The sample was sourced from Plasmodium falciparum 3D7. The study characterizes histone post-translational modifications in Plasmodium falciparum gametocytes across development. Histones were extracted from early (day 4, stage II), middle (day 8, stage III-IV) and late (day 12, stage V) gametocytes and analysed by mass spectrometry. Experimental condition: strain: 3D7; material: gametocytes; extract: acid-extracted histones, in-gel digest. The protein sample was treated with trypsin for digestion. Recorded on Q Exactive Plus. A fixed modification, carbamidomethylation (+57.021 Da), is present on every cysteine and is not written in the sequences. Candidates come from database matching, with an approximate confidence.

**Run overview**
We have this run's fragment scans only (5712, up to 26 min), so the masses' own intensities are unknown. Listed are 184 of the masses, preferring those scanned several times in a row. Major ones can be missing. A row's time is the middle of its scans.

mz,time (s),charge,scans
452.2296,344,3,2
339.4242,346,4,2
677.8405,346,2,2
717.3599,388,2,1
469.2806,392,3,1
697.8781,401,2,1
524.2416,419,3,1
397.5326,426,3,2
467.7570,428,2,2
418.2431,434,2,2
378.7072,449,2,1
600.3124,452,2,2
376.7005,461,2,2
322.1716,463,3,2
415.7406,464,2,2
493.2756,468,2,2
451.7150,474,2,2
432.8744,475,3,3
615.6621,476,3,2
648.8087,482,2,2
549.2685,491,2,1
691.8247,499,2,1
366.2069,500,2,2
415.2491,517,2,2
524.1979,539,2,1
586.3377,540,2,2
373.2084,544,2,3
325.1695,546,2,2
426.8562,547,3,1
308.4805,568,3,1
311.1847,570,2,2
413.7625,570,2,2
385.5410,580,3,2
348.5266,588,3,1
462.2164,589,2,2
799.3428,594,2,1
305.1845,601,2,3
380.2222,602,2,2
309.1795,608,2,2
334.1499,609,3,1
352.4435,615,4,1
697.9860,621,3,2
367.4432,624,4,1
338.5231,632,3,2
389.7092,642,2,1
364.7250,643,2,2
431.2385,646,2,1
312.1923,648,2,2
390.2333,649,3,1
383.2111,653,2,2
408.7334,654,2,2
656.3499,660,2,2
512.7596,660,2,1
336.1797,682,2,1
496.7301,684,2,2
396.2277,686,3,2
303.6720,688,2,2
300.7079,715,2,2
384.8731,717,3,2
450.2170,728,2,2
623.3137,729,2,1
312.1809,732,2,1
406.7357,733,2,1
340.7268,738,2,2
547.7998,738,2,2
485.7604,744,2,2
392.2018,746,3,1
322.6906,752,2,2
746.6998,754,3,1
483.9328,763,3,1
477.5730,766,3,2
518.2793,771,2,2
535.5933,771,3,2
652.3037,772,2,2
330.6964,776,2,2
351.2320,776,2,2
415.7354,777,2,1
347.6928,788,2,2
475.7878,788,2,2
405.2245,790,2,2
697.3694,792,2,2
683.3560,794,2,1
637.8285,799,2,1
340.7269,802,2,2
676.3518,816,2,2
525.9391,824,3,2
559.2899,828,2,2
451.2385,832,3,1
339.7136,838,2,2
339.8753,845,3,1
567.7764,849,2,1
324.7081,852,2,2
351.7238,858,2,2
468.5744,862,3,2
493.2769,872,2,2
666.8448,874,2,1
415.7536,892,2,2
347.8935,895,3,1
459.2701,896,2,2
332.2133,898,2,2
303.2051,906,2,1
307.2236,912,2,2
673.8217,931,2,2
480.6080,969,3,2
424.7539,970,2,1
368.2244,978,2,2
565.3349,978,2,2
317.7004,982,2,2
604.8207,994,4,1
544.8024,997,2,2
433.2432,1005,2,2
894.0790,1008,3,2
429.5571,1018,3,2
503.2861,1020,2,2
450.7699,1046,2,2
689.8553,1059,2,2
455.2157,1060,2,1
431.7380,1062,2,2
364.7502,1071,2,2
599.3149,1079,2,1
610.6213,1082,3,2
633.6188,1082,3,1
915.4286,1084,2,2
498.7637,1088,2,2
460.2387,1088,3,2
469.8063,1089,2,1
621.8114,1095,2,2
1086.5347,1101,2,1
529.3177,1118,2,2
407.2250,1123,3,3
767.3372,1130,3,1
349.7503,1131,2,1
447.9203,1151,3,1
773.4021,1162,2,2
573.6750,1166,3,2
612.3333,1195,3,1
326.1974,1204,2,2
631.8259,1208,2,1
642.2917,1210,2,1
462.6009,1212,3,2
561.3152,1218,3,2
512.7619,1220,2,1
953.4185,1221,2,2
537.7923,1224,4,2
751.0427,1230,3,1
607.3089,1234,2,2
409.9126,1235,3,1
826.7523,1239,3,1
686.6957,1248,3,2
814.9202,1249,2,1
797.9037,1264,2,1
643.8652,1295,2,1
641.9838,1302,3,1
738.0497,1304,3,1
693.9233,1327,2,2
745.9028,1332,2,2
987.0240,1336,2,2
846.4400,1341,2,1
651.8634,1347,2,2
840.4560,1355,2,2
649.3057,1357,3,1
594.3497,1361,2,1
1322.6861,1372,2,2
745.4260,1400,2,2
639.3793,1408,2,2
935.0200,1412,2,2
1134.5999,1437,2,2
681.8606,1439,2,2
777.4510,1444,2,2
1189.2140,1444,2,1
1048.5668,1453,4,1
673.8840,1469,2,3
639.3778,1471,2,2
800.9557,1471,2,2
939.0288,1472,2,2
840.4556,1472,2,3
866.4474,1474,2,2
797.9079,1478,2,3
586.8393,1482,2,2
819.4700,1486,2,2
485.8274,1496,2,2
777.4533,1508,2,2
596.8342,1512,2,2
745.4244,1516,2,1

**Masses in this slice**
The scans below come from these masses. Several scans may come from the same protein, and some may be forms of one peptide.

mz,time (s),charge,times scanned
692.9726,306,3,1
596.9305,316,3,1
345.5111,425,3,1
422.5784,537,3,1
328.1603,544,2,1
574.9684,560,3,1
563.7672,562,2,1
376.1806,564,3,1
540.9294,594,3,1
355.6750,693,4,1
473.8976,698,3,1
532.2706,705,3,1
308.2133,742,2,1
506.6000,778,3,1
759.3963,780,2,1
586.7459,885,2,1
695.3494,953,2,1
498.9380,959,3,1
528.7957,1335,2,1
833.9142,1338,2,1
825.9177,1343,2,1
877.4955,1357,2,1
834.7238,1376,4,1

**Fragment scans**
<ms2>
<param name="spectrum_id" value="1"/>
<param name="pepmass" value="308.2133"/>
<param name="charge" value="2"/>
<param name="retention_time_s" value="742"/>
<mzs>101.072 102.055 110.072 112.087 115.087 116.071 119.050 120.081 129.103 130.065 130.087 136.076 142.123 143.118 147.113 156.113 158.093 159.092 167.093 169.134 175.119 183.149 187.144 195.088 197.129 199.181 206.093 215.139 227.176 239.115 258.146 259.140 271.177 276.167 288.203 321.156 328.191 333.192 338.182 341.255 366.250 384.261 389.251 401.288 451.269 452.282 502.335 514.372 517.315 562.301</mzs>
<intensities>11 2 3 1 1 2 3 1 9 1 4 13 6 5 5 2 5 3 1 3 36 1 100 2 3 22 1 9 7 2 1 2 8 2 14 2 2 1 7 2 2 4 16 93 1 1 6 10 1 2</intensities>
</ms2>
Assignments: nothing assigned
Putative peptide: none found

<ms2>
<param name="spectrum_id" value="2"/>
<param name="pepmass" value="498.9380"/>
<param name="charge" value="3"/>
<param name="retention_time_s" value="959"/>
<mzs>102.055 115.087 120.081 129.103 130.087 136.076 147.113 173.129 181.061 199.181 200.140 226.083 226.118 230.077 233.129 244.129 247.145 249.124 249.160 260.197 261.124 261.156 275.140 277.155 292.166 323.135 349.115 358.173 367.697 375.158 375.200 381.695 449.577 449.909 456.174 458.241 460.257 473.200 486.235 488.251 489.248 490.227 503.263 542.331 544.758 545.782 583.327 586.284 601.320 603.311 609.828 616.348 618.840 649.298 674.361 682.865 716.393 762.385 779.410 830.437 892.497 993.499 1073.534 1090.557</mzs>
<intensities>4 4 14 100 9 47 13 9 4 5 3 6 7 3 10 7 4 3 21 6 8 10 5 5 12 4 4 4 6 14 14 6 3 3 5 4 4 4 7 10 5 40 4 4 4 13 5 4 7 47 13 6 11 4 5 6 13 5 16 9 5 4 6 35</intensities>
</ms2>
Assignments: 147.113 is y1, 261.156 is y2, 375.200 is y3, 490.227 is y4, 603.311 is y5, 716.393 is y6, 830.437 is y7, 993.499 is y8, 1090.557 is y9, 545.782 is y9++, 609.828 is y10++, 277.155 is b2, 779.410 is b6, 892.497 is b7, 129.103 is y1-H2O, 130.087 is y1-NH3, 244.129 is y2-NH3, 358.173 is y3-NH3, 473.200 is y4-NH3, 586.284 is y5-NH3, 488.251 is y8-H2O++, 1073.534 is y9-NH3, 601.320 is y10-NH3++, 762.385 is b6-NH3, 381.695 is b6-NH3++, 249.160 is a2, 230.077 is internal DN, 233.129 is internal PY-CO, 261.124 is internal PY, 292.166 is internal YK, 503.263 is internal KPYN, 136.076 is immonium Y
Putative peptide: IYKPYNIIDNNK
Conf.: confident
Not ruled out: none in contention

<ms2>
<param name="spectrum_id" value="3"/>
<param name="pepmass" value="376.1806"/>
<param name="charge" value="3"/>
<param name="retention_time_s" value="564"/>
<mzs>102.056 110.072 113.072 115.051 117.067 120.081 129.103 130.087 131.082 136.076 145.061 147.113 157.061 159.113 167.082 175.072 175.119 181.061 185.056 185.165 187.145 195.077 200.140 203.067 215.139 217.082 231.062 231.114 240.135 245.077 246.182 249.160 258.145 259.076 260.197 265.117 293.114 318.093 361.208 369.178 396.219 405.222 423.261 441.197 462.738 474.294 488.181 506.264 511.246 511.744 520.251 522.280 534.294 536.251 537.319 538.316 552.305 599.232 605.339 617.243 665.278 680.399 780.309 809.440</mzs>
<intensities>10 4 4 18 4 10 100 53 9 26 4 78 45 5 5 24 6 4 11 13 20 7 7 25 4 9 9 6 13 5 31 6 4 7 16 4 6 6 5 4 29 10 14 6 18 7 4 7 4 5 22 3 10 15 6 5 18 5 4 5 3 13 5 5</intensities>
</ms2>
Assignments: 147.113 is y1, 260.197 is y2, 423.261 is y3, 552.305 is y4, 680.399 is y5, 809.440 is y6, 405.222 is y6++, 462.738 is y7++, 520.251 is y8++, 203.067 is b2, 318.093 is b3, 129.103 is y1-H2O, 130.087 is y1-NH3, 534.294 is y4-H2O, 396.219 is y6-H2O++, 511.246 is y8-H2O++, 511.744 is y8-NH3++, 185.056 is b2-H2O, 175.072 is a2, 217.082 is internal DE-CO, 231.062 is internal DD, 240.135 is internal EK-H2O, 245.077 is internal DE, 258.145 is internal EK, 265.117 is internal EY-CO, 293.114 is internal EY, 102.056 is immonium E, 136.076 is immonium Y
Putative peptide: SDDEKEYLK
Conf.: confident
Not ruled out: none in contention

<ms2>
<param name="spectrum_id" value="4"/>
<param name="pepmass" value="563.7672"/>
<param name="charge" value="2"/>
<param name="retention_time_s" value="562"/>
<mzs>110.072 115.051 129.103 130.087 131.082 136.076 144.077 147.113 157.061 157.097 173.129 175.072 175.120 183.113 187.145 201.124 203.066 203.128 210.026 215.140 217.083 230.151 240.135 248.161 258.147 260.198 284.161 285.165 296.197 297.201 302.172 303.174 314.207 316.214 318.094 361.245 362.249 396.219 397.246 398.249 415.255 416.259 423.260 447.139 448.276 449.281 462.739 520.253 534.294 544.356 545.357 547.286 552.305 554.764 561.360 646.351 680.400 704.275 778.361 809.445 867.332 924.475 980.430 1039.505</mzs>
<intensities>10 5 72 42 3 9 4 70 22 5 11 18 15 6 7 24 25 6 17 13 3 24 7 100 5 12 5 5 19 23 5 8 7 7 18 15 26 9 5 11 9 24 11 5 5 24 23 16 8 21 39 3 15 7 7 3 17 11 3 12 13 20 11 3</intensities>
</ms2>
Same neutral mass as scan 3, at another charge and at about the same time. Recurring here: scan 3's y1, y2, y3, y4, y5, y6, y7++ and y8++.
Assignments: 147.113 is y1, 260.198 is y2, 423.260 is y3, 552.305 is y4, 680.400 is y5, 809.445 is y6, 924.475 is y7, 462.739 is y7++, 1039.505 is y8, 520.253 is y8++, 203.066 is b2, 318.094 is b3, 447.139 is b4, 704.275 is b6, 867.332 is b7, 980.430 is b8, 129.103 is y1-H2O, 130.087 is y1-NH3, 534.294 is y4-H2O, 396.219 is y6-H2O++, 175.072 is a2, 554.764 is parent-H2O++, 136.076 is immonium Y
Putative peptide: SDDEKEYLK
Conf.: confident
Not ruled out: none in contention

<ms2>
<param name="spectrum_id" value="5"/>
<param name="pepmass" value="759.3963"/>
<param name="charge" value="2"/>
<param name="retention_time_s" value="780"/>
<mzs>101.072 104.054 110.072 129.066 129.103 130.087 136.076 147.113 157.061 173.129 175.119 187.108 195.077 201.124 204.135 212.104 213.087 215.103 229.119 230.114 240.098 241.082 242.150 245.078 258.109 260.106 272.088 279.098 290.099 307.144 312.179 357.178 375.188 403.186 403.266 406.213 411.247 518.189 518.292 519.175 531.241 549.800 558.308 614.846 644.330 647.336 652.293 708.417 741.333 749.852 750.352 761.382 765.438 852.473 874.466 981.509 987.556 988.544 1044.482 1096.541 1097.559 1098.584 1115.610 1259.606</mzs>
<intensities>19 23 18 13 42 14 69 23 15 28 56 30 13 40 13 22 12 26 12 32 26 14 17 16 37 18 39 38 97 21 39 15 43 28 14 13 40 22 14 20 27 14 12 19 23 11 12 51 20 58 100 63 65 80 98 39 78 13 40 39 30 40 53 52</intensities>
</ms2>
Assignments: 147.113 is y1, 403.266 is y3, 518.292 is y4, 647.336 is y5, 761.382 is y6, 874.466 is y7, 987.556 is y8, 1115.610 is y9, 558.308 is y9++, 614.846 is y10++, 290.099 is b3, 403.186 is b4, 531.241 is b5, 644.330 is b6, 129.103 is y1-H2O, 130.087 is y1-NH3, 1098.584 is y9-NH3, 549.800 is y9-NH3++, 157.061 is b2-H2O, 272.088 is b3-H2O, 375.188 is a4, 357.178 is internal DIQ, 101.072 is immonium Q
Putative peptide: SSDIQIINEDQKK
Conf.: confident
Not ruled out: none in contention
Probable second peptide in the scan: QEYDESGPSIVHR [z=2] - 175.119 is y1, 258.109 is b2, 312.179 is y2, 411.247 is y3, 708.417 is y6, 765.438 is y7, 852.473 is y8, 981.509 is y9, 1096.541 is y10, 1259.606 is y11

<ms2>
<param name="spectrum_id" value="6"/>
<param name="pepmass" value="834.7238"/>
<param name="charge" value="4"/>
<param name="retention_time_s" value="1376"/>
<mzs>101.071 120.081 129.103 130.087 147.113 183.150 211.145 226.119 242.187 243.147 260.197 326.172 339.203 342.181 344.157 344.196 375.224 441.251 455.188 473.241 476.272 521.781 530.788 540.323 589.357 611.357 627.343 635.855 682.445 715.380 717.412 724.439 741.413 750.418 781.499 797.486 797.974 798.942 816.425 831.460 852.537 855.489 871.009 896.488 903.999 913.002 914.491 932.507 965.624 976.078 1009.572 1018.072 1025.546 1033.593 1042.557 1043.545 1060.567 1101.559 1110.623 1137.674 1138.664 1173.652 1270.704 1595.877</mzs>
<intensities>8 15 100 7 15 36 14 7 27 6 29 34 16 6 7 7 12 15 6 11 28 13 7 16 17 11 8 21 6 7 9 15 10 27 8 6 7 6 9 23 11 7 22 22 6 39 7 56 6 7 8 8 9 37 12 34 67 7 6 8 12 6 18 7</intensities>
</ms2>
Assignments: 147.113 is y1, 260.197 is y2, 375.224 is y3, 476.272 is y4, 589.357 is y5, 717.412 is y6, 831.460 is y7, 932.507 is y8, 1060.567 is y9, 530.788 is y9++, 1173.652 is y10, 1270.704 is y11, 635.855 is y11++, 1595.877 is y14, 242.187 is b2, 781.499 is b7, 852.537 is b8, 965.624 is b9, 1137.674 is b11, 871.009 is b16++, 976.078 is b18++, 1033.593 is b19++, 1138.664 is b21++, 129.103 is y1-H2O, 130.087 is y1-NH3, 914.491 is y8-H2O, 1042.557 is y9-H2O, 521.781 is y9-H2O++, 627.343 is y11-NH3++, 183.150 is internal PL-CO, 211.145 is internal PL, 243.147 is internal NK, 326.172 is internal PLD, 339.203 is internal PIQ, 342.181 is internal PPF, 344.157 is internal QTN, 344.196 is internal PFV, 441.251 is internal PPFV, 473.241 is internal FPLD, 540.323 is internal PPFVV, 611.357 is internal PPFVVA, 101.071 is immonium Q, 120.081 is immonium F
Putative peptide: LKPPFVVALGDLTNKFPLDPIQTNQITDLK
Conf.: confident
Not ruled out: none in contention

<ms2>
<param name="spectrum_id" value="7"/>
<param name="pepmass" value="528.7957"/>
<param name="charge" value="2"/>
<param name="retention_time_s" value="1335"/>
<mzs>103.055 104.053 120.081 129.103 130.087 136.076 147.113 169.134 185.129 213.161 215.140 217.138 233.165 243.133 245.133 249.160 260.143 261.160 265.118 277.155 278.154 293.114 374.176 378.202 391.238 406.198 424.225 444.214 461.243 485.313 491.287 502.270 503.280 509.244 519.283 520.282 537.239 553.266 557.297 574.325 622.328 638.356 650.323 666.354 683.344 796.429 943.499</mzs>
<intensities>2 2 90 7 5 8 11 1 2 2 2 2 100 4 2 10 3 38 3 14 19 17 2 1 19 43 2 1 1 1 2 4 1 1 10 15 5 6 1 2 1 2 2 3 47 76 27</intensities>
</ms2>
Assignments: 147.113 is y1, 278.154 is y2, 391.238 is y3, 520.282 is y4, 683.344 is y5, 796.429 is y6, 943.499 is y7, 261.160 is b2, 666.354 is b5, 129.103 is y1-H2O, 130.087 is y1-NH3, 260.143 is y2-H2O, 502.270 is y4-H2O, 233.165 is a2, 638.356 is a5, 215.140 is internal EL-CO, 217.138 is internal LM-CO, 243.133 is internal EL, 245.133 is internal LM, 249.160 is internal IY-CO, 265.118 is internal YE-CO, 277.155 is internal IY, 293.114 is internal YE, 374.176 is internal ELM, 406.198 is internal IYE, 424.225 is internal FIY, 519.283 is internal IYEL, 537.239 is internal YELM, 553.266 is internal FIYE, 104.053 is immonium M, 120.081 is immonium F, 136.076 is immonium Y
Putative peptide: LFIYELMK
Conf.: confident
Not ruled out: none in contention

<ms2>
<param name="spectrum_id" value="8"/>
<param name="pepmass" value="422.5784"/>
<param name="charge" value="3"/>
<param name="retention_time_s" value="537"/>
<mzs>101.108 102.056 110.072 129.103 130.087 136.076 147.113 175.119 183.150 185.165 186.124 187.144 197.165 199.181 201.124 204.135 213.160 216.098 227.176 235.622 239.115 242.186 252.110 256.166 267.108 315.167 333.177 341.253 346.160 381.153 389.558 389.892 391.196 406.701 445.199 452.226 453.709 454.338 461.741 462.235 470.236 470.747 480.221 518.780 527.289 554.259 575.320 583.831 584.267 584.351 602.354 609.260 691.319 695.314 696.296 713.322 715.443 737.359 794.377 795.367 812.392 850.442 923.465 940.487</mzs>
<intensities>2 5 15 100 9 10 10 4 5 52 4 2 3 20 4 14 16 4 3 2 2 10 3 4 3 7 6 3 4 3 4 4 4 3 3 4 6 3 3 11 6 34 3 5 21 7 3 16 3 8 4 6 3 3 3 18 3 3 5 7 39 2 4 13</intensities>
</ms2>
Assignments: 147.113 is y1, 204.135 is y2, 333.177 is y3, 470.236 is y4, 235.622 is y4++, 713.322 is y6, 812.392 is y7, 406.701 is y7++, 940.487 is y8, 470.747 is y8++, 527.289 is y9++, 583.831 is y10++, 389.558 is y10+++, 213.160 is b2, 454.338 is b4, 129.103 is y1-H2O, 130.087 is y1-NH3, 186.124 is y2-H2O, 315.167 is y3-H2O, 452.226 is y4-H2O, 695.314 is y6-H2O, 696.296 is y6-NH3, 794.377 is y7-H2O, 795.367 is y7-NH3, 923.465 is y8-NH3, 461.741 is y8-H2O++, 462.235 is y8-NH3++, 518.780 is y9-NH3++, 575.320 is y10-NH3++, 185.165 is a2, 199.181 is internal LI-CO, 227.176 is internal LI, 239.115 is internal HE-CO, 242.186 is internal IK, 252.110 is internal NH, 267.108 is internal HE, 341.253 is internal IKV, 381.153 is internal ENH, 480.221 is internal VENH, 101.108 is immonium K, 102.056 is immonium E, 110.072 is immonium H, 389.892 is y10+++ isotope
Putative peptide: VLIKVENHEGK
Conf.: confident
Not ruled out: none in contention

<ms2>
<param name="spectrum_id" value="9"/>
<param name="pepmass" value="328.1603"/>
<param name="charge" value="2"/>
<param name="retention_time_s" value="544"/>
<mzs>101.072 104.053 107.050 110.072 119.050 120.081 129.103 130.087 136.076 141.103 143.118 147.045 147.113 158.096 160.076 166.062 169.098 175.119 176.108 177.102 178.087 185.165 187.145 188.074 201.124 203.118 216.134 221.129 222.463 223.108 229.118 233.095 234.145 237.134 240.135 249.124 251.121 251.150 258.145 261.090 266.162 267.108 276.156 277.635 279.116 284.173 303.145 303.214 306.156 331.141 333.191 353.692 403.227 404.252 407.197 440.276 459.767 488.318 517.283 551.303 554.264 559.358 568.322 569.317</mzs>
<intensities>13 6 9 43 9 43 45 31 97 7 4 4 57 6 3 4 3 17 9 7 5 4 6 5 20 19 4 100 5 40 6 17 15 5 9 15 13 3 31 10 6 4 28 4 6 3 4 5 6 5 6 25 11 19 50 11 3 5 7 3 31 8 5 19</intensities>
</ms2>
Assignments: nothing assigned
Putative peptide: unknown

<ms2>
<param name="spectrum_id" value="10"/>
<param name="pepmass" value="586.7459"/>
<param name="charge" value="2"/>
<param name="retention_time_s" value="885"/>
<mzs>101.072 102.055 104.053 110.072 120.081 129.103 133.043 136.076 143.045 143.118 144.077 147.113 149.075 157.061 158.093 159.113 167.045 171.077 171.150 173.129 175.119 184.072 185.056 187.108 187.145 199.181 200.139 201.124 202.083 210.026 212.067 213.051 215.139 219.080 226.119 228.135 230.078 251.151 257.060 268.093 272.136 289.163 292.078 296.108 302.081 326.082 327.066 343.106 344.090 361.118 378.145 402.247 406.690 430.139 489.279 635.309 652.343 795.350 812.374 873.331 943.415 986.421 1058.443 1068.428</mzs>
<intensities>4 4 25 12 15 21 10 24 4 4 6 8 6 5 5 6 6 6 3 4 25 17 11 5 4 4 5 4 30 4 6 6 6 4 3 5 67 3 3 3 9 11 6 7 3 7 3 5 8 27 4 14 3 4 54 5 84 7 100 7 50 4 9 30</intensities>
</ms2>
Assignments: 175.119 is y1, 289.163 is y2, 402.247 is y3, 489.279 is y4, 652.343 is y5, 812.374 is y6, 406.690 is y6++, 943.415 is y7, 1058.443 is y8, 230.078 is b2, 361.118 is b3, 158.093 is y1-NH3, 272.136 is y2-NH3, 795.350 is y6-NH3, 212.067 is b2-H2O, 213.051 is b2-NH3, 343.106 is b3-H2O, 344.090 is b3-NH3, 202.083 is a2, 173.129 is internal SL-CO, 200.139 is internal LN-CO, 201.124 is internal SL, 228.135 is internal LN, 292.078 is internal MC, 104.053 is immonium M, 133.043 is immonium C(cam), 136.076 is immonium Y
Putative peptide: NDMCYSLNR
Conf.: confident
Not ruled out: none in contention

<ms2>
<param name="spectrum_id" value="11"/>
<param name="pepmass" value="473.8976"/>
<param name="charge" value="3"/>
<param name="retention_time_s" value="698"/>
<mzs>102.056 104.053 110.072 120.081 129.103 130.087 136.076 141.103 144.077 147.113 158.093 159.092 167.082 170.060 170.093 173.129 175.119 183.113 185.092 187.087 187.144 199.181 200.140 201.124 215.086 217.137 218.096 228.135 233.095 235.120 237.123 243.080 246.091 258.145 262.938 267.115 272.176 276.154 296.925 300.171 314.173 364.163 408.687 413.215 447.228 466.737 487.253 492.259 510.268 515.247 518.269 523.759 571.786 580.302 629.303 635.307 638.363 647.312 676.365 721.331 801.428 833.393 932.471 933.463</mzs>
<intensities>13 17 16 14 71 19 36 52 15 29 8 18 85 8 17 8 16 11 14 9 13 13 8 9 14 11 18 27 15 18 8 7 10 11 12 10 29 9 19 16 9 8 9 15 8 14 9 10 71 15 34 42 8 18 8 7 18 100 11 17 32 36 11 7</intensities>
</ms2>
Assignments: 147.113 is y1, 276.154 is y2, 413.215 is y3, 510.268 is y4, 638.363 is y5, 801.428 is y6, 932.471 is y7, 466.737 is y7++, 523.759 is y8++, 580.302 is y9++, 129.103 is y1-H2O, 130.087 is y1-NH3, 258.145 is y2-H2O, 492.259 is y4-H2O, 515.247 is y8-NH3++, 571.786 is y9-NH3++, 243.080 is b2-H2O, 102.056 is a1, 233.095 is a2, 364.163 is internal PHE, 104.053 is immonium M, 110.072 is immonium H, 136.076 is immonium Y
Putative peptide: EMINMYKPHEK
Conf.: confident
Not ruled out: none in contention

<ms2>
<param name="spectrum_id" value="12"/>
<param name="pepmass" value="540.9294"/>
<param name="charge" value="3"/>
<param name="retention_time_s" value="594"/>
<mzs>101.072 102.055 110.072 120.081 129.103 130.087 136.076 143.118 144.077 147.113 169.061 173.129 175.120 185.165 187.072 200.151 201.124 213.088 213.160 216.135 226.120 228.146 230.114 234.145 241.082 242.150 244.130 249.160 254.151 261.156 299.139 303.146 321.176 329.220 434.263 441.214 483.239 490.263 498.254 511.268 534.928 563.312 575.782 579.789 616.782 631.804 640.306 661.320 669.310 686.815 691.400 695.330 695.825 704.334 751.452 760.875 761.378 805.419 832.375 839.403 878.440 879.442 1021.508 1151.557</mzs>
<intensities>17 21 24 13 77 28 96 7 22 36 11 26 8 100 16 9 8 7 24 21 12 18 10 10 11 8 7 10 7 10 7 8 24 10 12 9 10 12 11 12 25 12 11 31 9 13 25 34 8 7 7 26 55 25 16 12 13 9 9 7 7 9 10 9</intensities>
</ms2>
Assignments: 147.113 is y1, 261.156 is y2, 490.263 is y4, 303.146 is y5++, 839.403 is y7, 498.254 is y8++, 579.789 is y9++, 661.320 is y10++, 441.214 is y10+++, 187.072 is b2, 879.442 is b7, 129.103 is y1-H2O, 130.087 is y1-NH3, 244.130 is y2-NH3, 169.061 is b2-H2O, 102.055 is a1, 534.928 is parent-H2O+++, 483.239 is internal YYR, 101.072 is immonium Q, 110.072 is immonium H, 136.076 is immonium Y
Putative peptide: EGLYYRPHDTQNK
Conf.: confident
Not ruled out: none in contention

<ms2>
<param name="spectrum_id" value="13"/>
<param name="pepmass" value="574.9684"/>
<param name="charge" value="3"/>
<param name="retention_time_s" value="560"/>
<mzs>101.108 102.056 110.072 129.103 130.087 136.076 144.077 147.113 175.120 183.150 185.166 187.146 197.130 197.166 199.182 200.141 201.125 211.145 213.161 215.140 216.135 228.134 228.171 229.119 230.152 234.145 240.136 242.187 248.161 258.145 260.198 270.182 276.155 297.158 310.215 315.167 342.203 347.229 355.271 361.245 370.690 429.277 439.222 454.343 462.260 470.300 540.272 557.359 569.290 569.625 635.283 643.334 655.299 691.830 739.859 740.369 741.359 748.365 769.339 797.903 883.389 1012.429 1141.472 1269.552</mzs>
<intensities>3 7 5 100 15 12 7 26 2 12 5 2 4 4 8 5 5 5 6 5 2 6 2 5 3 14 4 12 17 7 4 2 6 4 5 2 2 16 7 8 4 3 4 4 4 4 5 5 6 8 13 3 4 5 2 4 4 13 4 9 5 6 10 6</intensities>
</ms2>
Assignments: 147.113 is y1, 276.155 is y2, 439.222 is y3, 540.272 is y4, 655.299 is y5, 769.339 is y6, 883.389 is y7, 1012.429 is y8, 1141.472 is y9, 1269.552 is y10, 635.283 is y10++, 691.830 is y11++, 748.365 is y12++, 797.903 is y13++, 228.171 is b2, 454.343 is b4, 129.103 is y1-H2O, 130.087 is y1-NH3, 258.145 is y2-H2O, 739.859 is y12-NH3++, 211.145 is b2-NH3, 101.108 is a1, 569.290 is parent-NH3+++, 355.271 is internal LIK, 102.056 is immonium E, 136.076 is immonium Y, 569.625 is parent-NH3+++ isotope
Putative peptide: KVLIKEENNDTYEK
Conf.: confident
Not ruled out: none in contention

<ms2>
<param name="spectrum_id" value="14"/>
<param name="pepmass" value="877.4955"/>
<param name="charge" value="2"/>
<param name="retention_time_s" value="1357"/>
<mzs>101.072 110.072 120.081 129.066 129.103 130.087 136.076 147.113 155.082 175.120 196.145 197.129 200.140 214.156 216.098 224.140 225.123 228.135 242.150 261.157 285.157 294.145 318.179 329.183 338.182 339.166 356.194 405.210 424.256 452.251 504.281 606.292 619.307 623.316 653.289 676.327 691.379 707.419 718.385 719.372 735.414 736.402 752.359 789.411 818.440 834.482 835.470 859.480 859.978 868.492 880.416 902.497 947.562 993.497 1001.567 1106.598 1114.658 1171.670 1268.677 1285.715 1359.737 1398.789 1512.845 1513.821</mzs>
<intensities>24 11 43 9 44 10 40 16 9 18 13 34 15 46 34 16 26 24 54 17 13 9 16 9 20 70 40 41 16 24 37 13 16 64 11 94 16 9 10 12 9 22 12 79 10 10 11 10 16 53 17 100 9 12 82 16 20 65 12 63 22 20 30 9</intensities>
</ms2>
Assignments: 147.113 is y1, 261.157 is y2, 318.179 is y3, 405.210 is y4, 504.281 is y5, 619.307 is y6, 676.327 is y7, 789.411 is y8, 902.497 is y9, 1001.567 is y10, 1114.658 is y11, 1171.670 is y12, 1285.715 is y13, 1398.789 is y14, 1512.845 is y15, 242.150 is b2, 356.194 is b3, 129.103 is y1-H2O, 130.087 is y1-NH3, 1268.677 is y13-NH3, 224.140 is b2-H2O, 225.123 is b2-NH3, 338.182 is b3-H2O, 339.166 is b3-NH3, 452.251 is b4-NH3, 623.316 is b6-NH3, 735.414 is b7-H2O, 736.402 is b7-NH3, 834.482 is b8-H2O, 835.470 is b8-NH3, 947.562 is b9-H2O, 101.072 is a1, 214.156 is a2, 868.492 is parent-H2O++, 200.140 is internal LN-CO, 228.135 is internal LN, 285.157 is internal LNG
Putative peptide: QLNLNGLVIIGDVSGNK
Conf.: confident
Not ruled out: none in contention

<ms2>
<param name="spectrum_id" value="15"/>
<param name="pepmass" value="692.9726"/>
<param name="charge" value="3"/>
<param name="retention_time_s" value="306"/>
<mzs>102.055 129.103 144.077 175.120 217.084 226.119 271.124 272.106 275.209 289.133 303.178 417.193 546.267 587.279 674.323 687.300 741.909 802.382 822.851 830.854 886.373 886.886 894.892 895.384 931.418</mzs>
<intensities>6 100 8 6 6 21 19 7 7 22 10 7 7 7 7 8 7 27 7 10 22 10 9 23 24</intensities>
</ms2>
Assignments: 175.120 is y1, 303.178 is y2, 546.267 is y4, 674.323 is y5, 802.382 is y6, 931.418 is y7, 587.279 is y9++, 894.892 is y14++, 289.133 is b2, 417.193 is b3, 886.373 is y14-NH3++, 271.124 is b2-H2O, 272.106 is b2-NH3, 687.300 is parent-NH3+++, 102.055 is immonium E
Putative peptide: CKQDDEQNKEQQNEQR
Conf.: confident
Not ruled out: none in contention

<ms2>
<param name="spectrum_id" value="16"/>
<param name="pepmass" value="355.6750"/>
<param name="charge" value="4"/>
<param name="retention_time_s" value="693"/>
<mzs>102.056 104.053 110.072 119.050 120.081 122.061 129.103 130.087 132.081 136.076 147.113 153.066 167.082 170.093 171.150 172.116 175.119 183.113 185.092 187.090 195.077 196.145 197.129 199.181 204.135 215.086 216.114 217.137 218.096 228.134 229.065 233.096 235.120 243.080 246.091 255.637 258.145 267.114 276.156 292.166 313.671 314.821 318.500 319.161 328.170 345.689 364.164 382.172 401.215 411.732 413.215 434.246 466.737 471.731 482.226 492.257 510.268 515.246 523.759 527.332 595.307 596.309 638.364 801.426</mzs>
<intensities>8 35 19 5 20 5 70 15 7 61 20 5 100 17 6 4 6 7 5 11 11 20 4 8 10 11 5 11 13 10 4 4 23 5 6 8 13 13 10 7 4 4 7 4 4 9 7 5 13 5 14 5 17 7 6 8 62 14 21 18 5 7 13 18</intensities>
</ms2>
Same neutral mass as scan 11, at another charge and at about the same time. Recurring here: scan 11's y1, y2, y3, y4, y5, y6, y7++ and y8++.
Assignments: 147.113 is y1, 276.156 is y2, 413.215 is y3, 510.268 is y4, 255.637 is y4++, 638.364 is y5, 801.426 is y6, 401.215 is y6++, 466.737 is y7++, 523.759 is y8++, 129.103 is y1-H2O, 130.087 is y1-NH3, 258.145 is y2-H2O, 492.257 is y4-H2O, 515.246 is y8-NH3++, 243.080 is b2-H2O, 102.056 is a1, 233.096 is a2, 218.096 is internal NM-CO, 228.134 is internal IN, 235.120 is internal PH, 246.091 is internal NM, 292.166 is internal YK, 364.164 is internal PHE, 104.053 is immonium M, 110.072 is immonium H, 136.076 is immonium Y
Putative peptide: EMINMYKPHEK
Conf.: confident
Not ruled out: none in contention

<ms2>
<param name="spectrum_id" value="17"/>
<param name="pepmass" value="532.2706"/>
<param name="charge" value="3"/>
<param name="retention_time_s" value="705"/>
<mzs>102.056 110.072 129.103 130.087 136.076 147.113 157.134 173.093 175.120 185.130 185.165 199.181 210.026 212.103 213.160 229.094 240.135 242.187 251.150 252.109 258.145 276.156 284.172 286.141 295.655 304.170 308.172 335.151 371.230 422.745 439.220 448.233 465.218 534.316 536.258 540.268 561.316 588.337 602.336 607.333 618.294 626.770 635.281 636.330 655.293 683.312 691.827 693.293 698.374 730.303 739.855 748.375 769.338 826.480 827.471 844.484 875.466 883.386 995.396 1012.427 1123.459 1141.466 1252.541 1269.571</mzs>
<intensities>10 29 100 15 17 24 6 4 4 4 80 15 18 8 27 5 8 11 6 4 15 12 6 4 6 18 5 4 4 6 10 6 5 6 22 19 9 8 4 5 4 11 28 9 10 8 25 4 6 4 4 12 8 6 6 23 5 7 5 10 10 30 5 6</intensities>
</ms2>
Against scan 13, the neutral mass is about 128.09 Da lighter. The peaks in common include that scan's y6, y7, y8, y9, y10, y10++, y11++ and y12++.
Assignments: 147.113 is y1, 276.156 is y2, 439.220 is y3, 540.268 is y4, 655.293 is y5, 769.338 is y6, 883.386 is y7, 1012.427 is y8, 1141.466 is y9, 1269.571 is y10, 635.281 is y10++, 691.827 is y11++, 748.375 is y12++, 213.160 is b2, 129.103 is y1-H2O, 130.087 is y1-NH3, 258.145 is y2-H2O, 995.396 is y8-NH3, 1123.459 is y9-H2O, 1252.541 is y10-NH3, 626.770 is y10-NH3++, 683.312 is y11-NH3++, 739.855 is y12-NH3++, 185.165 is a2, 229.094 is internal NN, 242.187 is internal IK, 371.230 is internal IKE, 102.056 is immonium E, 136.076 is immonium Y
Putative peptide: VLIKEENNDTYEK
Conf.: confident
Not ruled out: none in contention

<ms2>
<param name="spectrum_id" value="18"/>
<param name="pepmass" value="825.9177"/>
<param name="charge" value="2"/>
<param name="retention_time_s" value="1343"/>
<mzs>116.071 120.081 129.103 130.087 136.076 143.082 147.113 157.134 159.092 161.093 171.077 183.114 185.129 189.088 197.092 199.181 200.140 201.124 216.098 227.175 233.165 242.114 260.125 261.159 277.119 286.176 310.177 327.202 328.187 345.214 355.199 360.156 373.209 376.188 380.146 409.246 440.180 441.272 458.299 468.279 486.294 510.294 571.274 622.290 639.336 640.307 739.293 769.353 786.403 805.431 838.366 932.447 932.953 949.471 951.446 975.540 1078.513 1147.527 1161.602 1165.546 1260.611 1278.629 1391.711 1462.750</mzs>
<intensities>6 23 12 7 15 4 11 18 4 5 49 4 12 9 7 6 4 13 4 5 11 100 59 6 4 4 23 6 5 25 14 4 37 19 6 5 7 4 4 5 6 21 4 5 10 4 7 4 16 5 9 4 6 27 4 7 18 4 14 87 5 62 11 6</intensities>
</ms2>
Assignments: 147.113 is y1, 310.177 is y2, 409.246 is y3, 510.294 is y4, 639.336 is y5, 786.403 is y6, 949.471 is y7, 1078.513 is y8, 1165.546 is y9, 1278.629 is y10, 1391.711 is y11, 1462.750 is y12, 189.088 is b2, 260.125 is b3, 373.209 is b4, 486.294 is b5, 129.103 is y1-H2O, 130.087 is y1-NH3, 932.447 is y7-NH3, 1147.527 is y9-H2O, 1260.611 is y10-H2O, 171.077 is b2-H2O, 242.114 is b3-H2O, 355.199 is b4-H2O, 468.279 is b5-H2O, 161.093 is a2, 345.214 is a4, 458.299 is a5, 157.134 is internal AI-CO, 183.114 is internal LS-H2O, 185.129 is internal AI, 199.181 is internal IL-CO, 201.124 is internal LS, 227.175 is internal IL, 277.119 is internal FE, 286.176 is internal TAI, 380.146 is internal SEY, 440.180 is internal EYF, 120.081 is immonium F, 136.076 is immonium Y
Putative peptide: STAILSEYFETVYK
Conf.: confident
Not ruled out: none in contention

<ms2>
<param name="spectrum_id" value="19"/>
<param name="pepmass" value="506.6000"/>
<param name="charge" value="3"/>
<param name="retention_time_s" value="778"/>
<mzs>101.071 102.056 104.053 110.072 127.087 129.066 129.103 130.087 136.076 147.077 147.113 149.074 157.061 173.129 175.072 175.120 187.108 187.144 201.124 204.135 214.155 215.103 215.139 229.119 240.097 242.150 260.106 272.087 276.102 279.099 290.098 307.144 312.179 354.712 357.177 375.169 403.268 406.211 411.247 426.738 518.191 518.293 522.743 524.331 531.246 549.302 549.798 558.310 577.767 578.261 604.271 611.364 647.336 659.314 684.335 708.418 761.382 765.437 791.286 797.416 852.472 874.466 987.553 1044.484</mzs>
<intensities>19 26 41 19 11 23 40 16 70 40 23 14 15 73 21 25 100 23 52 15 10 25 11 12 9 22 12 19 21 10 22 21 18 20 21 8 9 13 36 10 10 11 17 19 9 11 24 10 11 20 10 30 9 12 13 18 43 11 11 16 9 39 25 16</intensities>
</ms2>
Same neutral mass as scan 5, at another charge and at about the same time. Recurring here: that scan's y1, y3, y4, y5, y6, y7, y8 and y9++.
Assignments: 147.113 is y1, 403.268 is y3, 518.293 is y4, 647.336 is y5, 761.382 is y6, 874.466 is y7, 987.553 is y8, 558.310 is y9++, 175.072 is b2, 290.098 is b3, 531.246 is b5, 129.103 is y1-H2O, 130.087 is y1-NH3, 549.302 is y9-H2O++, 549.798 is y9-NH3++, 157.061 is b2-H2O, 272.087 is b3-H2O, 147.077 is a2, 357.177 is internal DIQ, 101.071 is immonium Q, 102.056 is immonium E
Putative peptide: SSDIQIINEDQKK
Conf.: confident
Not ruled out: none in contention
Probable second peptide in the scan: EEYDESGPSIVHR [z=3] - 175.120 is y1, 312.179 is y2, 411.247 is y3, 524.331 is y4, 611.364 is y5, 708.418 is y6, 765.437 is y7, 852.472 is y8

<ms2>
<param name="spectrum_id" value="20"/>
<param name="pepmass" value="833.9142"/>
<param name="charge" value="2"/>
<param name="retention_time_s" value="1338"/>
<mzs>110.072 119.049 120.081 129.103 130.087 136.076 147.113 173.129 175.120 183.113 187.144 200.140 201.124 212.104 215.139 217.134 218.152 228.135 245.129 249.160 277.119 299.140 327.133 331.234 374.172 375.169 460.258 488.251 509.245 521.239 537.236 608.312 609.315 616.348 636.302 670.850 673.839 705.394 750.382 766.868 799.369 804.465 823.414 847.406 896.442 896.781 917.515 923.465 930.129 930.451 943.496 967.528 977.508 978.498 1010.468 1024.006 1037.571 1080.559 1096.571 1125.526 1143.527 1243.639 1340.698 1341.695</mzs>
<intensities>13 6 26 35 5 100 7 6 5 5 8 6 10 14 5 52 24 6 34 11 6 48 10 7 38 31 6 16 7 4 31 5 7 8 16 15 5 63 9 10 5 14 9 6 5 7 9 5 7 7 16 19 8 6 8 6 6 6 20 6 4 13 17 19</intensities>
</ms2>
Assignments: 218.152 is y2, 331.234 is y3, 705.394 is y6, 804.465 is y7, 967.528 is y8, 1096.571 is y9, 1243.639 is y10, 1340.698 is y11, 670.850 is y11++, 327.133 is b2, 200.140 is y2-H2O, 201.124 is y2-NH3, 299.140 is a2, 212.104 is internal PN, 217.134 is internal PF-CO, 245.129 is internal PF, 277.119 is internal FE, 374.172 is internal PFE, 375.169 is internal PNY, 488.251 is internal PNYI, 537.236 is internal YPFE, 616.348 is internal PNYIK, 636.302 is internal PFEYV, 120.081 is immonium F, 136.076 is immonium Y, 1341.695 is y11 isotope
Putative peptide: YYPFEYVPNYIKA
Conf.: confident
Not ruled out: none in contention

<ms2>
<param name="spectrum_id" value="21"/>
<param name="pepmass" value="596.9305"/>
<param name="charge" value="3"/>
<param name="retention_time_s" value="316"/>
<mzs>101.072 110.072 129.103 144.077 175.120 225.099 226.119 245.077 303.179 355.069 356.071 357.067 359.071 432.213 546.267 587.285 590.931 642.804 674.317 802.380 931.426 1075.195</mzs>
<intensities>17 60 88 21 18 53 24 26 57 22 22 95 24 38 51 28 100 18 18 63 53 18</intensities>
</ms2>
Compared with scan 15, the neutral mass is about 288.13 Da lighter. Shared peaks include scan 15's y1, y2, y4, y5, y6, y7 and y9++.
Assignments: 175.120 is y1, 303.179 is y2, 546.267 is y4, 674.317 is y5, 802.380 is y6, 931.426 is y7, 587.285 is y9++, 642.804 is y10-NH3++, 101.072 is a1, 590.931 is parent-H2O+++, 245.077 is internal DE
Putative peptide: QDDEQNKEQQNEQR
Conf.: confident
Not ruled out: none in contention

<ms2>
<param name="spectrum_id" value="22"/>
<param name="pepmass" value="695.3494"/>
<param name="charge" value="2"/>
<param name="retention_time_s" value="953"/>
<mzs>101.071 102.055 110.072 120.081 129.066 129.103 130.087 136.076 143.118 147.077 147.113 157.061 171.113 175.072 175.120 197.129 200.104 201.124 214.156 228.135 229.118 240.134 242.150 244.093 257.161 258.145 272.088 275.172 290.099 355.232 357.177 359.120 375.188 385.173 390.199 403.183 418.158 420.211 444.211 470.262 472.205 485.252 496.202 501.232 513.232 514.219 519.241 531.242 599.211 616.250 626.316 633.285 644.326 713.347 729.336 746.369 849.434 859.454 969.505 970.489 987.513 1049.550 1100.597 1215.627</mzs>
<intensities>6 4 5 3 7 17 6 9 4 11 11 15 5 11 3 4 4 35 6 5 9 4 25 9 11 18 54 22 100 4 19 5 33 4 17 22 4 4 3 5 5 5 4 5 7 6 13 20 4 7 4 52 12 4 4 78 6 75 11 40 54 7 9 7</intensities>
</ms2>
Relative to scan 5, this peptide measures about 128.09 Da lighter. Shared peaks include scan 5's b3, b4, b5, b6 and y1. Shifted by that mass: that scan's y3 to 275.172 (y2 here), y4 to 390.199 (y3 here), y5 to 519.241 (y4 here), y6 to 633.285 (y5 here), y7 to 746.369 (y6 here).
Assignments: 147.113 is y1, 275.172 is y2, 390.199 is y3, 519.241 is y4, 633.285 is y5, 746.369 is y6, 859.454 is y7, 987.513 is y8, 1100.597 is y9, 1215.627 is y10, 175.072 is b2, 290.099 is b3, 403.183 is b4, 531.242 is b5, 644.326 is b6, 129.103 is y1-H2O, 130.087 is y1-NH3, 257.161 is y2-H2O, 258.145 is y2-NH3, 501.232 is y4-H2O, 729.336 is y6-NH3, 969.505 is y8-H2O, 970.489 is y8-NH3, 485.252 is y8-H2O++, 157.061 is b2-H2O, 272.088 is b3-H2O, 385.173 is b4-H2O, 513.232 is b5-H2O, 514.219 is b5-NH3, 626.316 is b6-H2O, 147.077 is a2, 375.188 is a4, 201.124 is internal DI-CO, 214.156 is internal IQ-CO, 228.135 is internal IN, 229.118 is internal DI, 242.150 is internal IQ, 244.093 is internal NE, 357.177 is internal DIQ, 359.120 is internal NED, 444.211 is internal SDIQ, 470.262 is internal DIQI, 472.205 is internal INED, 101.071 is immonium Q, 102.055 is immonium E
Putative peptide: SSDIQIINEDQK
Conf.: confident
Not ruled out: none in contention

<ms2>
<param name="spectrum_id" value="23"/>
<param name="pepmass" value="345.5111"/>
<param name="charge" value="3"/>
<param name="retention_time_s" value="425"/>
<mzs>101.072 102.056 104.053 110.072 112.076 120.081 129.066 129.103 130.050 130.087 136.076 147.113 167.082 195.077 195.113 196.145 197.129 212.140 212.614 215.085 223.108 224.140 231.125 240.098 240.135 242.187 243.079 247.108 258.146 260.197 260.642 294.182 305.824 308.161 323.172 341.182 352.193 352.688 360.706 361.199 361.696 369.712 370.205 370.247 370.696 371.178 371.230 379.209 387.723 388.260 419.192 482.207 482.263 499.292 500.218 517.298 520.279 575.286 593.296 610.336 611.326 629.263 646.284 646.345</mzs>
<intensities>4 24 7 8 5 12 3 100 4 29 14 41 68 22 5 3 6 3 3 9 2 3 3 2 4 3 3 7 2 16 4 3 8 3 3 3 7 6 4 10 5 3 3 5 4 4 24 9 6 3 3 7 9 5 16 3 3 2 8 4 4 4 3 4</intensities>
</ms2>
Assignments: 147.113 is y1, 260.197 is y2, 388.260 is y3, 517.298 is y4, 646.345 is y5, 387.723 is y6++, 129.103 is y1-H2O, 130.087 is y1-NH3, 242.187 is y2-H2O, 370.247 is y3-H2O, 371.230 is y3-NH3, 499.292 is y4-H2O, 379.209 is y6-NH3++, 243.079 is b2-H2O, 371.178 is b3-H2O, 500.218 is b4-H2O, 629.263 is b5-H2O, 102.056 is a1, 101.072 is immonium Q, 104.053 is immonium M
Putative peptide: EMKEEQLK
Conf.: confident
Not ruled out: none in contention

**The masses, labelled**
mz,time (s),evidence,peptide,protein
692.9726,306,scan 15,CKQDDEQNKEQQNEQR,ATP-dependent 6-phosphofructokinase (Q8II80)
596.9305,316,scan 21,QDDEQNKEQQNEQR,ATP-dependent 6-phosphofructokinase (Q8II80)
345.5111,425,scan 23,EMKEEQLK,"Serine/threonine protein phosphatase CPPED1, putative (Q8IM55)"
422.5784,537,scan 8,VLIKVENHEGK,"Serine/threonine protein phosphatase CPPED1, putative (Q8IM55)"
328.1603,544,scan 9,unassigned,-
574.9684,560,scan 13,KVLIKEENNDTYEK,ATP-dependent 6-phosphofructokinase (Q8II80)
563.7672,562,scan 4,SDDEKEYLK,ATP-dependent 6-phosphofructokinase (Q8II80)
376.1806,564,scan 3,SDDEKEYLK,ATP-dependent 6-phosphofructokinase (Q8II80)
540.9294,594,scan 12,EGLYYRPHDTQNK,Eukaryotic translation initiation factor 3 subunit G (Q8IAZ3)
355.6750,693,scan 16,EMINMYKPHEK,ATP-dependent 6-phosphofructokinase (Q8II80)
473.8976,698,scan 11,EMINMYKPHEK,ATP-dependent 6-phosphofructokinase (Q8II80)
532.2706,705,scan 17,VLIKEENNDTYEK,ATP-dependent 6-phosphofructokinase (Q8II80)
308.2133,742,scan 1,unassigned,-
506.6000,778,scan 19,SSDIQIINEDQKK,ATP-dependent 6-phosphofructokinase (Q8II80)
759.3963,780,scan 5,SSDIQIINEDQKK,ATP-dependent 6-phosphofructokinase (Q8II80)
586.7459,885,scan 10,NDMCYSLNR,ATP-dependent 6-phosphofructokinase (Q8II80)
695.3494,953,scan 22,SSDIQIINEDQK,ATP-dependent 6-phosphofructokinase (Q8II80)
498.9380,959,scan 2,IYKPYNIIDNNK,ATP-dependent 6-phosphofructokinase (Q8II80)
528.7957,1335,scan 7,LFIYELMK,"Serine/threonine protein phosphatase CPPED1, putative (Q8IM55)"
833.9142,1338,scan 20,YYPFEYVPNYIKA,"Serine/threonine protein phosphatase CPPED1, putative (Q8IM55)"
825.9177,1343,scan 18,STAILSEYFETVYK,ATP-dependent 6-phosphofructokinase (Q8II80)
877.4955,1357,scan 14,QLNLNGLVIIGDVSGNK,ATP-dependent 6-phosphofructokinase (Q8II80)
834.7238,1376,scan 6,LKPPFVVALGDLTNKFPLDPIQTNQITDLK,"Serine/threonine protein phosphatase CPPED1, putative (Q8IM55)"

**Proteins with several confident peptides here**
- Scans 2, 3, 4, 5, 10, 11, 13, 14, 15, 16, 17, 18, 19, 21 and 22: 12 peptides of ATP-dependent 6-phosphofructokinase (PF3D7_1128300, Q8II80). These scans cover residues 31-44, 50-67, 121-131, 203-215, 223-253, 327-342 and 368-379 of its 1570 residues.
- Scans 6, 7, 8, 20 and 23: 5 peptides of Serine/threonine protein phosphatase CPPED1, putative (PF3D7_1403900, Q8IM55). These scans cover residues 2-12, 58-87, 154-161, 222-229 and 286-298 of its 298 residues.